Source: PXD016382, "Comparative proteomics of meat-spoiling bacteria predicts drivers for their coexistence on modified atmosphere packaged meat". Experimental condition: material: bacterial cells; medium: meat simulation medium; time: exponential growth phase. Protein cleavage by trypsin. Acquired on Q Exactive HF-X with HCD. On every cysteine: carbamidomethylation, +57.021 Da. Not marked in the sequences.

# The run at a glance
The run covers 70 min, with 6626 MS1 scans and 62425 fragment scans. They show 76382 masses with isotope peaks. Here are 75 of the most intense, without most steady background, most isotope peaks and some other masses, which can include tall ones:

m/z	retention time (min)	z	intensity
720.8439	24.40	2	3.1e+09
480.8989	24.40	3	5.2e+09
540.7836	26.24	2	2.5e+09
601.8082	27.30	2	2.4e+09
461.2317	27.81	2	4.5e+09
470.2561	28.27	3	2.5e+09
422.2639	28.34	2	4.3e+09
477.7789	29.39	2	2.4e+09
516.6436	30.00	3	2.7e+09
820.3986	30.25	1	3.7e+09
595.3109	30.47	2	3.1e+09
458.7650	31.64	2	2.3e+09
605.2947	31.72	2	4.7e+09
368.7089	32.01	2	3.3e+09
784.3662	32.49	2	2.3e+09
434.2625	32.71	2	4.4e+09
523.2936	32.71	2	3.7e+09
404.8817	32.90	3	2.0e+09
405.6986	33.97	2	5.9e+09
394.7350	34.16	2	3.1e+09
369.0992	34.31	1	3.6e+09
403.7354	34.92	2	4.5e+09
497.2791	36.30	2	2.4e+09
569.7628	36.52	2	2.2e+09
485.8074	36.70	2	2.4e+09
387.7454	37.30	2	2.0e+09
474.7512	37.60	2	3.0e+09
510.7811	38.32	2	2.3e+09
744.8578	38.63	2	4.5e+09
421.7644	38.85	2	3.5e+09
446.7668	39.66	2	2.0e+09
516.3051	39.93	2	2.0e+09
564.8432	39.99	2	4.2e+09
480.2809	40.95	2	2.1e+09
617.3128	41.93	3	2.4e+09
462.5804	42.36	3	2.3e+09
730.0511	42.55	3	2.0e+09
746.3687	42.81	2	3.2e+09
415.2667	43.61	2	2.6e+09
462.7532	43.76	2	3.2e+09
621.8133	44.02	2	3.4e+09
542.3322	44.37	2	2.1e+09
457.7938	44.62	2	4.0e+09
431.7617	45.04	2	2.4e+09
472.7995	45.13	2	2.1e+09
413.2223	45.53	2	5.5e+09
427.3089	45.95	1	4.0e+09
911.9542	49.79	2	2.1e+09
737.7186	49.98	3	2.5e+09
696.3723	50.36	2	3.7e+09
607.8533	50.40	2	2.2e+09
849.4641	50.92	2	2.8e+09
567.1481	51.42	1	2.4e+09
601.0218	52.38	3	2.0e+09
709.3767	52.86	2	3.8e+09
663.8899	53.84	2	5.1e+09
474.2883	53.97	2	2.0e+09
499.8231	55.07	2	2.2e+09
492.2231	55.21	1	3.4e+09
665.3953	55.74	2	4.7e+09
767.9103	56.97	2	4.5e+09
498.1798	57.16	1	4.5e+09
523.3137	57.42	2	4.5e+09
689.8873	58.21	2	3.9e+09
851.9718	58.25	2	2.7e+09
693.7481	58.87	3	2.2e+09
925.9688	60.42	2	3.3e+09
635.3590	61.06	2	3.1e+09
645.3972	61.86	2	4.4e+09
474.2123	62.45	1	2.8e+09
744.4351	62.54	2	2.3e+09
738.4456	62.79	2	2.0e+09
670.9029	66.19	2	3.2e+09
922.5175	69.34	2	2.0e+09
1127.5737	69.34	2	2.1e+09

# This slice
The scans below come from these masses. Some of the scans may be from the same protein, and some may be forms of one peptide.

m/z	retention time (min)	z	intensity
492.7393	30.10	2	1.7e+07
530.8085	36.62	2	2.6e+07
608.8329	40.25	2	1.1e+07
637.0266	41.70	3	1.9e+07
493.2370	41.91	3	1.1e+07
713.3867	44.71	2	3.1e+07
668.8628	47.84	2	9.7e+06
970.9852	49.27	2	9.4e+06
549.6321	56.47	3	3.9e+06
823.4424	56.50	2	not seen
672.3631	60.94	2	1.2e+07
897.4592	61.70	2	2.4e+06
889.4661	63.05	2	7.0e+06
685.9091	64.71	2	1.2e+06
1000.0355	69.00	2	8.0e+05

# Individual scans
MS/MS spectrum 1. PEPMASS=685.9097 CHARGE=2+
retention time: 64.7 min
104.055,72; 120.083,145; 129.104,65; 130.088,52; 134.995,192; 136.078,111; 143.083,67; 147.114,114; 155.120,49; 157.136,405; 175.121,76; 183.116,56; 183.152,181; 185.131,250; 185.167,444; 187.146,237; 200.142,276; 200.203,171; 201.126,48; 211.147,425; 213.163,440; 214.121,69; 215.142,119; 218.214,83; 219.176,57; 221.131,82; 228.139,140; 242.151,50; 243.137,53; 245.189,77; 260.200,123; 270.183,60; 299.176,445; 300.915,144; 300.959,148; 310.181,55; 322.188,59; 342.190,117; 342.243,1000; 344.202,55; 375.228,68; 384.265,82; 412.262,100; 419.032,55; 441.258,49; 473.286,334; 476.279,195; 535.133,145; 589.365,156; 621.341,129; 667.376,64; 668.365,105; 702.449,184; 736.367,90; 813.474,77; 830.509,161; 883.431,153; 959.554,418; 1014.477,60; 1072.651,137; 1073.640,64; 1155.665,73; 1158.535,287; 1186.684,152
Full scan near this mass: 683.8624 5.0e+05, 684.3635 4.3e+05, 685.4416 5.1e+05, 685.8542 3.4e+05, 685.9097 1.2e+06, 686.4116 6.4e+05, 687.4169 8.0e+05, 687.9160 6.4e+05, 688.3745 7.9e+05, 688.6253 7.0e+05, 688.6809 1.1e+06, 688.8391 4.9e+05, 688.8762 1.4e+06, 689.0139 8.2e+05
Proposed sequence: ALNIEQIITDLK (moderate)
Identified fragments: 129.104: y1-H2O; 130.088: y1-NH3; 147.114: y1; 157.136: a2; 185.131: b2; 260.200: y2; 299.176: b3; 375.228: y3; 384.265: a4; 412.262: b4; 476.279: y4; 589.365: y5; 702.449: y6; 830.509: y7; 959.554: y8; 1072.651: y9; 1186.684: y10

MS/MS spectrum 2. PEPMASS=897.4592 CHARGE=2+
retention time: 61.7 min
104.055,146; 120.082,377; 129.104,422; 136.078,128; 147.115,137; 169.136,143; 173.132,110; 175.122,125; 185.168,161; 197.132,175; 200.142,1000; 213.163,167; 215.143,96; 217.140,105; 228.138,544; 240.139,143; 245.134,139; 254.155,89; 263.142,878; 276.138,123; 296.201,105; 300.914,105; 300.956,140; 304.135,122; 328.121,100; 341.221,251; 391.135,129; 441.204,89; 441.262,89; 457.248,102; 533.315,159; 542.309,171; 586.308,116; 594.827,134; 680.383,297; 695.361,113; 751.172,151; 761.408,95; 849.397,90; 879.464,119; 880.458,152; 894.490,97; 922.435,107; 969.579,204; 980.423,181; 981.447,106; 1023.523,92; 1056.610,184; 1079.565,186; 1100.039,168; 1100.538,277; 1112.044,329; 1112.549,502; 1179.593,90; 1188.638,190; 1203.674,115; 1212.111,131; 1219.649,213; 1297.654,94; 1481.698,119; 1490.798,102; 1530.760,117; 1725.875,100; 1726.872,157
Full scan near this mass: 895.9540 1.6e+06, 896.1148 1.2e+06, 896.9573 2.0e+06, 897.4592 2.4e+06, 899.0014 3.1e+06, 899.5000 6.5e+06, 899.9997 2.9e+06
Proposed sequence: TW[+15.9949]GETFSPEEVIAAIK (weak)
Protein: Alanine--glyoxylate aminotransferase family protein (RAK27_04655, A0AAW9JQS2), if the peptide is right
Identified fragments: 120.082: imm. F; 129.104: y1-H2O; 147.115: y1; 276.138: a2; 304.135: b2; 969.579: y9; 1056.610: y10; 1203.674: y11; 1490.798: y14

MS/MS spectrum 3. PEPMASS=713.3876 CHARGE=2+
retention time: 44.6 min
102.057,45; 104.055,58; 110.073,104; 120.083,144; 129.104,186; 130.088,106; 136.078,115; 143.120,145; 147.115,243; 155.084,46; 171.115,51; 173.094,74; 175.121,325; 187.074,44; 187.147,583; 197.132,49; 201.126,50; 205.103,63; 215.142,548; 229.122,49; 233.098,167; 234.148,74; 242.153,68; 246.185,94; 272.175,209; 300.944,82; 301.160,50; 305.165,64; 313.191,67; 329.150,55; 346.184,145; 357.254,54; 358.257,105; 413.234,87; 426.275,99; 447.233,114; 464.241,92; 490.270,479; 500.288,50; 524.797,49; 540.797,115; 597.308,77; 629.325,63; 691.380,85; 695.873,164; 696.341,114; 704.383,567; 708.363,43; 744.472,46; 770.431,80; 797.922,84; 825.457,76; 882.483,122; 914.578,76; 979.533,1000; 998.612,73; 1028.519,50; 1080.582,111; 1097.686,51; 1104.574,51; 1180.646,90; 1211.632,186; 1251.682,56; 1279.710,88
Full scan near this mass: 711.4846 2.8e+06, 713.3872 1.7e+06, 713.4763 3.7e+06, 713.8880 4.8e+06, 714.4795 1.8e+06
Proposed sequence: TIMTPGPVEVEPR (very strong)
Protein: Alanine--glyoxylate aminotransferase family protein (RAK27_04655, A0AAW9JQS2)
Identified fragments: 102.057: imm. E; 104.055: imm. M; 155.084: int PG; 175.121: y1; 187.147: a2; 197.132: b2-H2O; 201.126: int VE-CO; 205.103: int MT-CO; 215.142: b2; 229.122: int VE; 233.098: int MT; 272.175: y2; 346.184: b3; 413.234: y7++; 447.233: b4; 490.270: y9++; 500.288: y4; 540.797: y10++; 597.308: y11-H2O++; 704.383: prec-H2O++; 825.457: y7; 882.483: y8; 979.533: y9; 1080.582: y10; 1211.632: y11

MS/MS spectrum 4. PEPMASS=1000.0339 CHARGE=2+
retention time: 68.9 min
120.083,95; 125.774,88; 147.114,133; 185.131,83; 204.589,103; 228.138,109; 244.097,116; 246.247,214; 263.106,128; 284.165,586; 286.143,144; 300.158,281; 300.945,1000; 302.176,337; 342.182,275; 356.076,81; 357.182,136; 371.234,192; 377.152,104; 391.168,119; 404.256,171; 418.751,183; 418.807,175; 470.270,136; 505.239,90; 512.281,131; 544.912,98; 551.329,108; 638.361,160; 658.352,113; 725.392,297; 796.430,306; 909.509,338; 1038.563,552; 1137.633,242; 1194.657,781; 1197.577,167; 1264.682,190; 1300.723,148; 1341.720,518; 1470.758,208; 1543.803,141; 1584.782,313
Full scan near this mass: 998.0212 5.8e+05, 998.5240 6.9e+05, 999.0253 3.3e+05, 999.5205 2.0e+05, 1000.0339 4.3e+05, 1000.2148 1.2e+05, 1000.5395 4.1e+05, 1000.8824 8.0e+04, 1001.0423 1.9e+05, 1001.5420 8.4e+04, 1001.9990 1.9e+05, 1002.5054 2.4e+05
Proposed sequence: STLLNEFGVEIASSFGSLK (very strong)
Protein: Alanine--glyoxylate aminotransferase family protein (RAK27_04655, A0AAW9JQS2)
Identified fragments: 120.083: imm. F; 147.114: y1; 185.131: int IA; 228.138: int LN; 244.097: int NE; 284.165: b3-H2O; 286.143: int GVE; 302.176: b3; 357.182: int LNE; 391.168: int NEF; 404.256: y4; 470.270: int LLNE; 512.281: b5-NH3; 551.329: y5; 638.361: y6; 658.352: b6; 725.392: y7; 796.430: y8; 909.509: y9; 1038.563: y10; 1137.633: y11; 1194.657: y12; 1341.720: y13; 1470.758: y14

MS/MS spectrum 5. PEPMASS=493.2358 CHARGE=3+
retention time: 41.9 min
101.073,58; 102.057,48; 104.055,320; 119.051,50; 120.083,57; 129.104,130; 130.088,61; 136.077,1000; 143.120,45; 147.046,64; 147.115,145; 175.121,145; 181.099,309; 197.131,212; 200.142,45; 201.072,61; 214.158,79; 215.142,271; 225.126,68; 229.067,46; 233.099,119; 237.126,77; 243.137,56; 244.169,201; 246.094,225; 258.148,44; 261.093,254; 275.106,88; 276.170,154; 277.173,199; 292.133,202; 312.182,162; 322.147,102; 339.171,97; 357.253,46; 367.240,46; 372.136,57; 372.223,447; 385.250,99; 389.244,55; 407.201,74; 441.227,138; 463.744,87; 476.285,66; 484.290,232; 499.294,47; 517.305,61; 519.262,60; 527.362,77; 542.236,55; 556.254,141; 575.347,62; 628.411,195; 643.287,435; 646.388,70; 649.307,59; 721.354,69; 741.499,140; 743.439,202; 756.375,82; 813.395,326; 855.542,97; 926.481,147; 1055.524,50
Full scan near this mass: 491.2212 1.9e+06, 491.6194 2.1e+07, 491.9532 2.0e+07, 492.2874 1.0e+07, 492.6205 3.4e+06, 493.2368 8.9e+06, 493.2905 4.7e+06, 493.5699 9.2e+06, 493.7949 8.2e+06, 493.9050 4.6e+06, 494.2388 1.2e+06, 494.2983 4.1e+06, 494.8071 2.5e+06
Proposed sequence: YQMELGLSDEHR (very strong)
Protein: Alanine--glyoxylate aminotransferase family protein (RAK27_04655, A0AAW9JQS2)
Identified fragments: 101.073: imm. Q; 102.057: imm. E; 104.055: imm. M; 136.077: imm. Y; 175.121: y1; 215.142: int EL-CO; 225.126: int EL-H2O; 233.099: int ME-CO; 243.137: int EL; 258.148: int GLS; 261.093: int ME; 275.106: b2-NH3; 292.133: b2; 312.182: y2; 322.147: y5++; 407.201: y7++; 441.227: y3; 463.744: y8++; 519.262: y9-H2O++; 556.254: y4; 643.287: y5; 649.307: y11-NH3++; 756.375: y6; 813.395: y7; 926.481: y8; 1055.524: y9

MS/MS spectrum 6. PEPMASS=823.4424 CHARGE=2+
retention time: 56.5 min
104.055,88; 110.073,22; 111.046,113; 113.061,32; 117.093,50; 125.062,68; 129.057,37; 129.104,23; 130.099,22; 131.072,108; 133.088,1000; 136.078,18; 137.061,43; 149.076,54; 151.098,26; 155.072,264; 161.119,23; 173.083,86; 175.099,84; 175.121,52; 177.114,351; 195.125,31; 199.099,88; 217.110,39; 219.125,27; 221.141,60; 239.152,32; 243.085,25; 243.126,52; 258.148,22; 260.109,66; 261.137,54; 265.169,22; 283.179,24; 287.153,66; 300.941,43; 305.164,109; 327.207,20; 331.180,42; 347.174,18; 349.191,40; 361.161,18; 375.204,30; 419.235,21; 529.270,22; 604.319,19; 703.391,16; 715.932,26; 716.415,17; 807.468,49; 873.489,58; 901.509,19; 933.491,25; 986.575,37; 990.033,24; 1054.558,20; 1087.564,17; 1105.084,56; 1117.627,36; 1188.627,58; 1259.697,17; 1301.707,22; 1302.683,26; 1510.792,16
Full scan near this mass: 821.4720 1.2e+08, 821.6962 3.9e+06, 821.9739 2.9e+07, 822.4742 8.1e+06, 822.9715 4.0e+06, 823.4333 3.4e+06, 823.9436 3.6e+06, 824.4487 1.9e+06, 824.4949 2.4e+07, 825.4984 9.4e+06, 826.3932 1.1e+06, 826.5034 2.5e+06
Proposed sequence: SGLEAAMLGLVEKGDR (strong)
Protein: Alanine--glyoxylate aminotransferase family protein (RAK27_04655, A0AAW9JQS2)
Identified fragments: 104.055: imm. M; 175.121: y1; 258.148: b3; 347.174: y3; 529.270: b6; 604.319: y5; 703.391: y6; 873.489: y8; 986.575: y9; 1117.627: y10; 1259.697: y12

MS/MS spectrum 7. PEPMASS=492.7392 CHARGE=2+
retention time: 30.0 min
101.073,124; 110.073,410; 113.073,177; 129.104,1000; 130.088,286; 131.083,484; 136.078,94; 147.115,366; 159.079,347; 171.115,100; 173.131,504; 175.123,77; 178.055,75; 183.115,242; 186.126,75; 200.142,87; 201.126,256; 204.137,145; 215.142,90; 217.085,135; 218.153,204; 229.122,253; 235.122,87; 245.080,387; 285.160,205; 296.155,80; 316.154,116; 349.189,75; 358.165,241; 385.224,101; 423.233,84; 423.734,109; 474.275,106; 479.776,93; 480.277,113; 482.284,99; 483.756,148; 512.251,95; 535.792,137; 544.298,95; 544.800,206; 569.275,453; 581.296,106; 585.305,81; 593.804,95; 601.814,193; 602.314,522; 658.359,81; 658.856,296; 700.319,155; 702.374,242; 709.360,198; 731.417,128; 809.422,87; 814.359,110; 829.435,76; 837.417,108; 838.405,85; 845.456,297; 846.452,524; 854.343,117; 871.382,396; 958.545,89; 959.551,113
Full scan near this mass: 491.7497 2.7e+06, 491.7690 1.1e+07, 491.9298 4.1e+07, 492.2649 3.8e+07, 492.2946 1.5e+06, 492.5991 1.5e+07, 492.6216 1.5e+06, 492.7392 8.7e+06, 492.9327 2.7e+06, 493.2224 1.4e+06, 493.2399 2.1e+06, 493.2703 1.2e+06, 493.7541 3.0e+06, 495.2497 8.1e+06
Proposed sequence: IGNMGYSSR (strong)
Protein: Alanine--glyoxylate aminotransferase family protein (RAK27_04655, A0AAW9JQS2)
Identified fragments: 136.078: imm. Y; 171.115: b2; 175.123: y1; 285.160: b3; 349.189: y3; 512.251: y4; 569.275: y5; 700.319: y6; 814.359: y7; 854.343: y8-NH3; 871.382: y8

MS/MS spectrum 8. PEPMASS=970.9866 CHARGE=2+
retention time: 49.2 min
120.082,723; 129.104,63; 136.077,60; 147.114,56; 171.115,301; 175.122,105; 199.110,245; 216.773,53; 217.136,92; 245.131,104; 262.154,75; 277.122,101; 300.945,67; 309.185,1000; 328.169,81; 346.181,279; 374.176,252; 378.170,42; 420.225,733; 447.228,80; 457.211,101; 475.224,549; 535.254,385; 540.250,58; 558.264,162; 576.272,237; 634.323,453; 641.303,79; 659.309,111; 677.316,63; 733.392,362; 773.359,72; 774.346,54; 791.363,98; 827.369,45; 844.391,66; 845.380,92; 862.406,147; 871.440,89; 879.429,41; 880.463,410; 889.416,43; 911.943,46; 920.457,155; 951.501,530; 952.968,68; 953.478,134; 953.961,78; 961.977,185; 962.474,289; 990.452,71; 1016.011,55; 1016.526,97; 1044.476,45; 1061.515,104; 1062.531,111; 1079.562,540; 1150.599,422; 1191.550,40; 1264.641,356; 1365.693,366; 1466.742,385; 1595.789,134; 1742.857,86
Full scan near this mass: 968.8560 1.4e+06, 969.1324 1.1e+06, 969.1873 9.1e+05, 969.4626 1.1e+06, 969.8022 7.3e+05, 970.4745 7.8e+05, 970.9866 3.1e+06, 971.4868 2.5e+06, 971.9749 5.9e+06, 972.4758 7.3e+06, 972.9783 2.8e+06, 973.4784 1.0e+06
Proposed sequence: TPFETTNAQAFVVDGTSR (very strong)
Protein: Alanine--glyoxylate aminotransferase family protein (RAK27_04655, A0AAW9JQS2)
Identified fragments: 120.082: imm. F; 171.115: a2; 175.122: y1; 199.110: b2; 217.136: int PF-CO; 245.131: int PF; 262.154: y2; 277.122: int FE; 328.169: b3-H2O; 346.181: b3; 374.176: int PFE; 378.170: int FET; 420.225: y4; 447.228: a4; 457.211: b4-H2O; 475.224: b4; 535.254: y5; 558.264: b5-H2O; 576.272: b5; 634.323: y6; 659.309: b6-H2O; 677.316: b6; 733.392: y7; 773.359: b7-H2O; 774.346: b7-NH3; 791.363: b7; 844.391: b8-H2O; 845.380: b8-NH3; 862.406: b8; 880.463: y8; 911.943: y17-NH3++; 920.457: y17++; 951.501: y9; 961.977: prec-H2O++; 962.474: prec-NH3++; 1044.476: b10-NH3; 1062.531: y10-NH3; 1079.562: y10; 1150.599: y11; 1191.550: b11-NH3; 1264.641: y12; 1365.693: y13; 1466.742: y14; 1595.789: y15; 1742.857: y16

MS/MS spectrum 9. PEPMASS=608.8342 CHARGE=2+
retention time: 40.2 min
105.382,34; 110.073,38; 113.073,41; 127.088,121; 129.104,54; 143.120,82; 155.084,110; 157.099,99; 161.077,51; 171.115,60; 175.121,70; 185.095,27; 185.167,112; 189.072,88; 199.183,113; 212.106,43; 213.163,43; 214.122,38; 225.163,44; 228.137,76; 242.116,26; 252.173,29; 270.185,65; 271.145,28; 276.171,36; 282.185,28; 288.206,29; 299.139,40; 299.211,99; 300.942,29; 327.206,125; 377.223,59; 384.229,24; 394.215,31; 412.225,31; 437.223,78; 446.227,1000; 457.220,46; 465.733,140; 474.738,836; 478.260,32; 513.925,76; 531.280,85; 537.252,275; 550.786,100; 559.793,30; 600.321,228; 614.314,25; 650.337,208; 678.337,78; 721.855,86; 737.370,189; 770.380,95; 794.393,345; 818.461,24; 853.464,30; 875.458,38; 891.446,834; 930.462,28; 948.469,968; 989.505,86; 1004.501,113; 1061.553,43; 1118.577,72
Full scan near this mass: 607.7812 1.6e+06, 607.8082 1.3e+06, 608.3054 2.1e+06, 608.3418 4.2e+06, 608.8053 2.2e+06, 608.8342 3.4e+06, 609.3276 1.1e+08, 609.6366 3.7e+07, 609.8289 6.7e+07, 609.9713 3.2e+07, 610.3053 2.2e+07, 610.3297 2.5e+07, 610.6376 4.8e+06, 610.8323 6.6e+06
Proposed sequence: IVEEETLEVR (strong)
Protein: Alanine--glyoxylate aminotransferase family protein (RAK27_04655, A0AAW9JQS2)
Identified fragments: 175.121: y1; 185.167: a2; 213.163: b2; 600.321: prec-NH3++; 875.458: y7; 1004.501: y8

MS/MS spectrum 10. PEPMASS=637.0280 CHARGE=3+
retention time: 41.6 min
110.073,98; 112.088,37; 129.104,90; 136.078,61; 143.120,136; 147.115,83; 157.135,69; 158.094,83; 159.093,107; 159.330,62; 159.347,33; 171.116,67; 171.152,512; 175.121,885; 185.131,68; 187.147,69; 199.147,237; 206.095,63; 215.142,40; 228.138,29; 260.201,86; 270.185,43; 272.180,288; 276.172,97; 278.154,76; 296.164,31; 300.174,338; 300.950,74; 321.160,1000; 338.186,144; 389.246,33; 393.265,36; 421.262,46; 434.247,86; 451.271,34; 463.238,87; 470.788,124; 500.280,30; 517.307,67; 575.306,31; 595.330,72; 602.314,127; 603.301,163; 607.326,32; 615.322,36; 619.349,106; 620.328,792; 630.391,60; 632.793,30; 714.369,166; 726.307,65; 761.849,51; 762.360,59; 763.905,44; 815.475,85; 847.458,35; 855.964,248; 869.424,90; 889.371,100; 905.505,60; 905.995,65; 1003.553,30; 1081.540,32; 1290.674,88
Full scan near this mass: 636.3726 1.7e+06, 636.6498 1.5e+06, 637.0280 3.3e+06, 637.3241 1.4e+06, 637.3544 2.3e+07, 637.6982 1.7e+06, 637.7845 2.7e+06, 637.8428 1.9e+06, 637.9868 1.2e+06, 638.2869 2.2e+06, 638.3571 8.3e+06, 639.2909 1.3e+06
Proposed sequence: VVALVHGETSTGQIQELK (very strong)
Protein: Alanine--glyoxylate aminotransferase family protein (RAK27_04655, A0AAW9JQS2)
Identified fragments: 110.073: imm. H; 129.104: y1-H2O; 147.115: y1; 171.152: a2; 199.147: b2; 260.201: y2; 270.185: b3; 389.246: y3; 421.262: int ALVH; 500.280: y4-NH3; 517.307: y4; 630.391: y5; 714.369: y13++; 763.905: y14++; 815.475: y7; 847.458: y16-NH3++; 855.964: y16++; 905.505: y17++; 1003.553: y9; 1290.674: y12

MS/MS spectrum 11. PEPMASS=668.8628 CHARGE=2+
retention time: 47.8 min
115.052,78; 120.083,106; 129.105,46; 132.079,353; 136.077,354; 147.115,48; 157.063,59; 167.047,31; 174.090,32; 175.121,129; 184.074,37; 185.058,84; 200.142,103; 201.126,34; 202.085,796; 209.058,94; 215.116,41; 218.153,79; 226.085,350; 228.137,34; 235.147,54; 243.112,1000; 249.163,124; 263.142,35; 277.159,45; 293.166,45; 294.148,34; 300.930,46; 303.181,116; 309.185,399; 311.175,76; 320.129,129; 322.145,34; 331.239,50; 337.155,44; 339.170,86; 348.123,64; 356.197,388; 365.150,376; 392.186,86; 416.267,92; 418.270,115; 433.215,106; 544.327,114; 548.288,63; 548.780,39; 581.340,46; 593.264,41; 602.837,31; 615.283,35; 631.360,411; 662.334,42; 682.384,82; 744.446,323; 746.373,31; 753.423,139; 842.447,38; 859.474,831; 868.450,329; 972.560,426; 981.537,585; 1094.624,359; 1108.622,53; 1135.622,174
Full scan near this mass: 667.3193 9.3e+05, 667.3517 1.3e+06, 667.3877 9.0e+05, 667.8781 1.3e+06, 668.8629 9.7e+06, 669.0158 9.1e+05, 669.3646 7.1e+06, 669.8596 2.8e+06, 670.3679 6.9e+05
Proposed sequence: SNYLDLSQIQR (strong)
Protein: Alanine--glyoxylate aminotransferase family protein (RAK27_04655, A0AAW9JQS2)
Identified fragments: 136.077: imm. Y; 174.090: a2; 175.121: y1; 184.074: b2-H2O; 185.058: b2-NH3; 201.126: int LS; 202.085: b2; 249.163: int YL-CO; 277.159: int YL; 303.181: y2; 337.155: a3; 348.123: b3-NH3; 365.150: b3; 392.186: int YLD; 416.267: y3; 544.327: y4; 593.264: b5; 631.360: y5; 744.446: y6; 842.447: y7-NH3; 859.474: y7; 972.560: y8; 1135.622: y9

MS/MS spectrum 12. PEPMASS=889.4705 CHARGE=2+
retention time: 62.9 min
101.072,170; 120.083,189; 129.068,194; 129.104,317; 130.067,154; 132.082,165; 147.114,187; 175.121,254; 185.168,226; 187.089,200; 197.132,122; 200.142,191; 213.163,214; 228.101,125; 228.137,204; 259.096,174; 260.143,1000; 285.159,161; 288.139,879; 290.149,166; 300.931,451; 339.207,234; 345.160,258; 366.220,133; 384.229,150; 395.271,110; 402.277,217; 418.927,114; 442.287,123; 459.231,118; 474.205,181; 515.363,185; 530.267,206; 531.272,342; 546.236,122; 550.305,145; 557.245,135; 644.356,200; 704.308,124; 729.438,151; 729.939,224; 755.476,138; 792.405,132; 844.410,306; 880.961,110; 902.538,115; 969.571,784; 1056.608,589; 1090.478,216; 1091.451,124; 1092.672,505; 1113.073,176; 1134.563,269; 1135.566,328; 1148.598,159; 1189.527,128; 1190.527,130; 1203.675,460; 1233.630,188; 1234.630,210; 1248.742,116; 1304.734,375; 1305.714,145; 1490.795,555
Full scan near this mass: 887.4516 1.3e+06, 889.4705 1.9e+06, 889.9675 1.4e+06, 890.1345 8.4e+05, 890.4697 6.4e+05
Proposed sequence: TWGETFSPEEVIAAIK (very strong)
Protein: Alanine--glyoxylate aminotransferase family protein (RAK27_04655, A0AAW9JQS2)
Identified fragments: 120.083: imm. F; 129.104: y1-H2O; 147.114: y1; 185.168: int VI-CO; 213.163: int VI; 259.096: int EE; 260.143: a2; 288.139: b2; 345.160: b3; 402.277: y4; 474.205: b4; 515.363: y5; 557.245: b5-H2O; 644.356: y12-NH3++; 704.308: b6-H2O; 880.961: prec-NH3++; 969.571: y9; 1056.608: y10; 1203.675: y11; 1304.734: y12; 1490.795: y14
Likely interfering peptide: KAEASNDQMDVQIVNDLNQFLDR (3+, m/z 888.44): 175.121: y1; 200.142: b2; 290.149: y2; 550.305: y4; 792.405: y6; 1134.563: y9; 1189.527: b11

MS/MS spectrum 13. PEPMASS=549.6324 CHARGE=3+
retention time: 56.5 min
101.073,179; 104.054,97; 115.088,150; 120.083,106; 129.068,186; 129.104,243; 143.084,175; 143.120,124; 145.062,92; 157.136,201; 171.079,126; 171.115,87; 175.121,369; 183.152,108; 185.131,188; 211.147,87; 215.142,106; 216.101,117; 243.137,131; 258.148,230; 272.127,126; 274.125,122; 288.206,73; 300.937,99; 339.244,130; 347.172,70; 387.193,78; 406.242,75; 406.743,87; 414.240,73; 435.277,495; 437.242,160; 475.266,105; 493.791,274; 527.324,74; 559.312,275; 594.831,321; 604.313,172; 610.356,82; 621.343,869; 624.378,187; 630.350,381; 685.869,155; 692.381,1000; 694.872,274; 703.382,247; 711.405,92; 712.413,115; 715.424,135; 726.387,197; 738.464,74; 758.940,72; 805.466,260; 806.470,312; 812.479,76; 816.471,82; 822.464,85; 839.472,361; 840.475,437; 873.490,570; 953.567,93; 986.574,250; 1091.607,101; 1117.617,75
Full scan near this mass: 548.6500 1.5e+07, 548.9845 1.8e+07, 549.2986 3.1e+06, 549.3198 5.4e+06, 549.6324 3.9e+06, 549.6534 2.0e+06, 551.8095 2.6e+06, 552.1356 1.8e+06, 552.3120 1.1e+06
Proposed sequence: SGLEAAMLGLVEKGDR via the M+1 peak (very strong)
Protein: Alanine--glyoxylate aminotransferase family protein (RAK27_04655, A0AAW9JQS2)
Identified fragments: 104.054: imm. M; 115.088: int AA-CO; 143.084: int AA; 143.120: int GL-CO; 145.062: b2; 171.115: int GL; 175.121: y1; 215.142: int LE-CO; 243.137: int LE; 258.148: b3; 272.127: int EAA; 274.125: int AAM; 347.172: y3; 387.193: b4; 414.240: int VEKG; 475.266: y4; 493.791: y9++; 559.312: y10++; 594.831: y11++; 604.313: y5; 621.343: y12-H2O++; 630.350: y12++; 685.869: y13-H2O++; 694.872: y13++; 703.382: y6; 816.471: y7; 873.490: y8; 986.574: y9; 1117.617: y10

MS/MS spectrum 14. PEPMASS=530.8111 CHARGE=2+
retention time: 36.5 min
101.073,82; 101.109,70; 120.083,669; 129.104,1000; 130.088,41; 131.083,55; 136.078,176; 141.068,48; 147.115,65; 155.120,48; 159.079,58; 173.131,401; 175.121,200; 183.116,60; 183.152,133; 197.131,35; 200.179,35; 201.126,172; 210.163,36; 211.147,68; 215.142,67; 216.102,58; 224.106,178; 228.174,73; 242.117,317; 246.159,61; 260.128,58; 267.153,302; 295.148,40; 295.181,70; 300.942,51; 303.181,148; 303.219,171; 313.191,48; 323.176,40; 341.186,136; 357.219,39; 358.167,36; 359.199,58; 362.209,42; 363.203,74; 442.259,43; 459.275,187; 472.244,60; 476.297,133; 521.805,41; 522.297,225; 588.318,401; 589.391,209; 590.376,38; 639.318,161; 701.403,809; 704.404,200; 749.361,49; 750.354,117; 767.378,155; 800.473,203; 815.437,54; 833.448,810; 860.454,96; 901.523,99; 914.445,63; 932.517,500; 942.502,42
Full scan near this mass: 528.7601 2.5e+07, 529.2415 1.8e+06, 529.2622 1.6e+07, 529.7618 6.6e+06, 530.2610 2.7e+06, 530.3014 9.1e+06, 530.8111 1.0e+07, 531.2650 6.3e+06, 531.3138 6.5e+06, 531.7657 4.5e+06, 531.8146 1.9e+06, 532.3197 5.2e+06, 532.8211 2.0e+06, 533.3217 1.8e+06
Proposed sequence: KVEDILTSR (very strong)
Protein: Alanine--glyoxylate aminotransferase family protein (RAK27_04655, A0AAW9JQS2)
Identified fragments: 101.109: a1; 175.121: y1; 200.179: a2; 210.163: b2-H2O; 211.147: b2-NH3; 228.174: b2; 357.219: b3; 358.167: int EDI; 363.203: y3; 472.244: b4; 521.805: prec-H2O++; 522.297: prec-NH3++; 704.404: y6; 815.437: y7-H2O; 833.448: y7; 932.517: y8
Likely interfering peptide: FFQYNNTK (2+, m/z 531.26): 147.115: y1; 295.148: b2; 362.209: y3; 639.318: y5; 767.378: y6; 914.445: y7

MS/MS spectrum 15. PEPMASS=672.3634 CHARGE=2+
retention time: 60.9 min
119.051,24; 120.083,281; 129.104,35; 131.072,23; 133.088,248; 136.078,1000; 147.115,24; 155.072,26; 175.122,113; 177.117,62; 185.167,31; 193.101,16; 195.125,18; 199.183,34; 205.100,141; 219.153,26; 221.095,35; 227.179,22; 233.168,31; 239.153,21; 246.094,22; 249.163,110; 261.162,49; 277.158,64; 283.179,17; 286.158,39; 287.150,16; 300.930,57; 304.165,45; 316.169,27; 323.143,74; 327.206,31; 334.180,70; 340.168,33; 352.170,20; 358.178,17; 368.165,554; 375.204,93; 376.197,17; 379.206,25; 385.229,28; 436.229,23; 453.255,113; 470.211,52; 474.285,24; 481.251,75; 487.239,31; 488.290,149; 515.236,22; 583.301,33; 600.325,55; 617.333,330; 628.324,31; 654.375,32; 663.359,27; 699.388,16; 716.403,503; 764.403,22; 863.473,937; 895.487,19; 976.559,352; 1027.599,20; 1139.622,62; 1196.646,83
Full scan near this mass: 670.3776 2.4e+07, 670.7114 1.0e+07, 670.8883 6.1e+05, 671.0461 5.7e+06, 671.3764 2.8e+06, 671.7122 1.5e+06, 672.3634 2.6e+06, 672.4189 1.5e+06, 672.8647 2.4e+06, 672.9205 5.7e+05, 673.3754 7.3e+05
Proposed sequence: FGYLFVELAER (very strong)
Protein: Alanine--glyoxylate aminotransferase family protein (RAK27_04655, A0AAW9JQS2)
Identified fragments: 120.083: imm. F; 136.078: imm. Y; 175.122: y1; 193.101: int GY-CO; 205.100: b2; 221.095: int GY; 233.168: int LF-CO; 249.163: int YL-CO; 261.162: int LF; 277.158: int YL; 286.158: y2-H2O; 304.165: y2; 334.180: int GYL; 340.168: a3; 358.178: y3-NH3; 368.165: b3; 375.204: y3; 453.255: a4; 481.251: b4; 488.290: y4; 600.325: a5; 617.333: y5; 628.324: b5; 663.359: prec-H2O++; 716.403: y6; 863.473: y7; 976.559: y8; 1139.622: y9; 1196.646: y10

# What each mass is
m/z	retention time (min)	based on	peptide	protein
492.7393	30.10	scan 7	IGNMGYSSR	Alanine--glyoxylate aminotransferase family protein (A0AAW9JQS2)
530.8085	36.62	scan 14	KVEDILTSR	Alanine--glyoxylate aminotransferase family protein (A0AAW9JQS2)
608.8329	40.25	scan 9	IVEEETLEVR	Alanine--glyoxylate aminotransferase family protein (A0AAW9JQS2)
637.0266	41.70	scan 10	VVALVHGETSTGQIQELK	Alanine--glyoxylate aminotransferase family protein (A0AAW9JQS2)
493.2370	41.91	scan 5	YQMELGLSDEHR	Alanine--glyoxylate aminotransferase family protein (A0AAW9JQS2)
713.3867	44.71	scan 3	TIMTPGPVEVEPR	Alanine--glyoxylate aminotransferase family protein (A0AAW9JQS2)
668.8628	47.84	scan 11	SNYLDLSQIQR	Alanine--glyoxylate aminotransferase family protein (A0AAW9JQS2)
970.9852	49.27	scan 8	TPFETTNAQAFVVDGTSR	Alanine--glyoxylate aminotransferase family protein (A0AAW9JQS2)
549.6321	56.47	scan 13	SGLEAAMLGLVEKGDR via the M+1 peak	Alanine--glyoxylate aminotransferase family protein (A0AAW9JQS2)
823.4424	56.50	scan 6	SGLEAAMLGLVEKGDR	Alanine--glyoxylate aminotransferase family protein (A0AAW9JQS2)
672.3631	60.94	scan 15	FGYLFVELAER	Alanine--glyoxylate aminotransferase family protein (A0AAW9JQS2)
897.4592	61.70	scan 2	TW[+15.9949]GETFSPEEVIAAIK (only a guess)	Alanine--glyoxylate aminotransferase family protein (A0AAW9JQS2), if the peptide is right
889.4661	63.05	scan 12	TWGETFSPEEVIAAIK	Alanine--glyoxylate aminotransferase family protein (A0AAW9JQS2)
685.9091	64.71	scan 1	ALNIEQIITDLK (uncertain)	-
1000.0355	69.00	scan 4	STLLNEFGVEIASSFGSLK	Alanine--glyoxylate aminotransferase family protein (A0AAW9JQS2)

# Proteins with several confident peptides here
- Scans 3, 4, 5, 6, 7, 8, 9, 10, 11, 12, 13, 14 and 15: 12 peptides of Alanine--glyoxylate aminotransferase family protein (RAK27_04655, A0AAW9JQS2). These scans cover residues 11-23, 53-86, 95-105, 116-131, 137-154, 212-232, 239-249, 275-284, 333-351 and 357-365 of its 404 residues. Scan 2 may belong here too.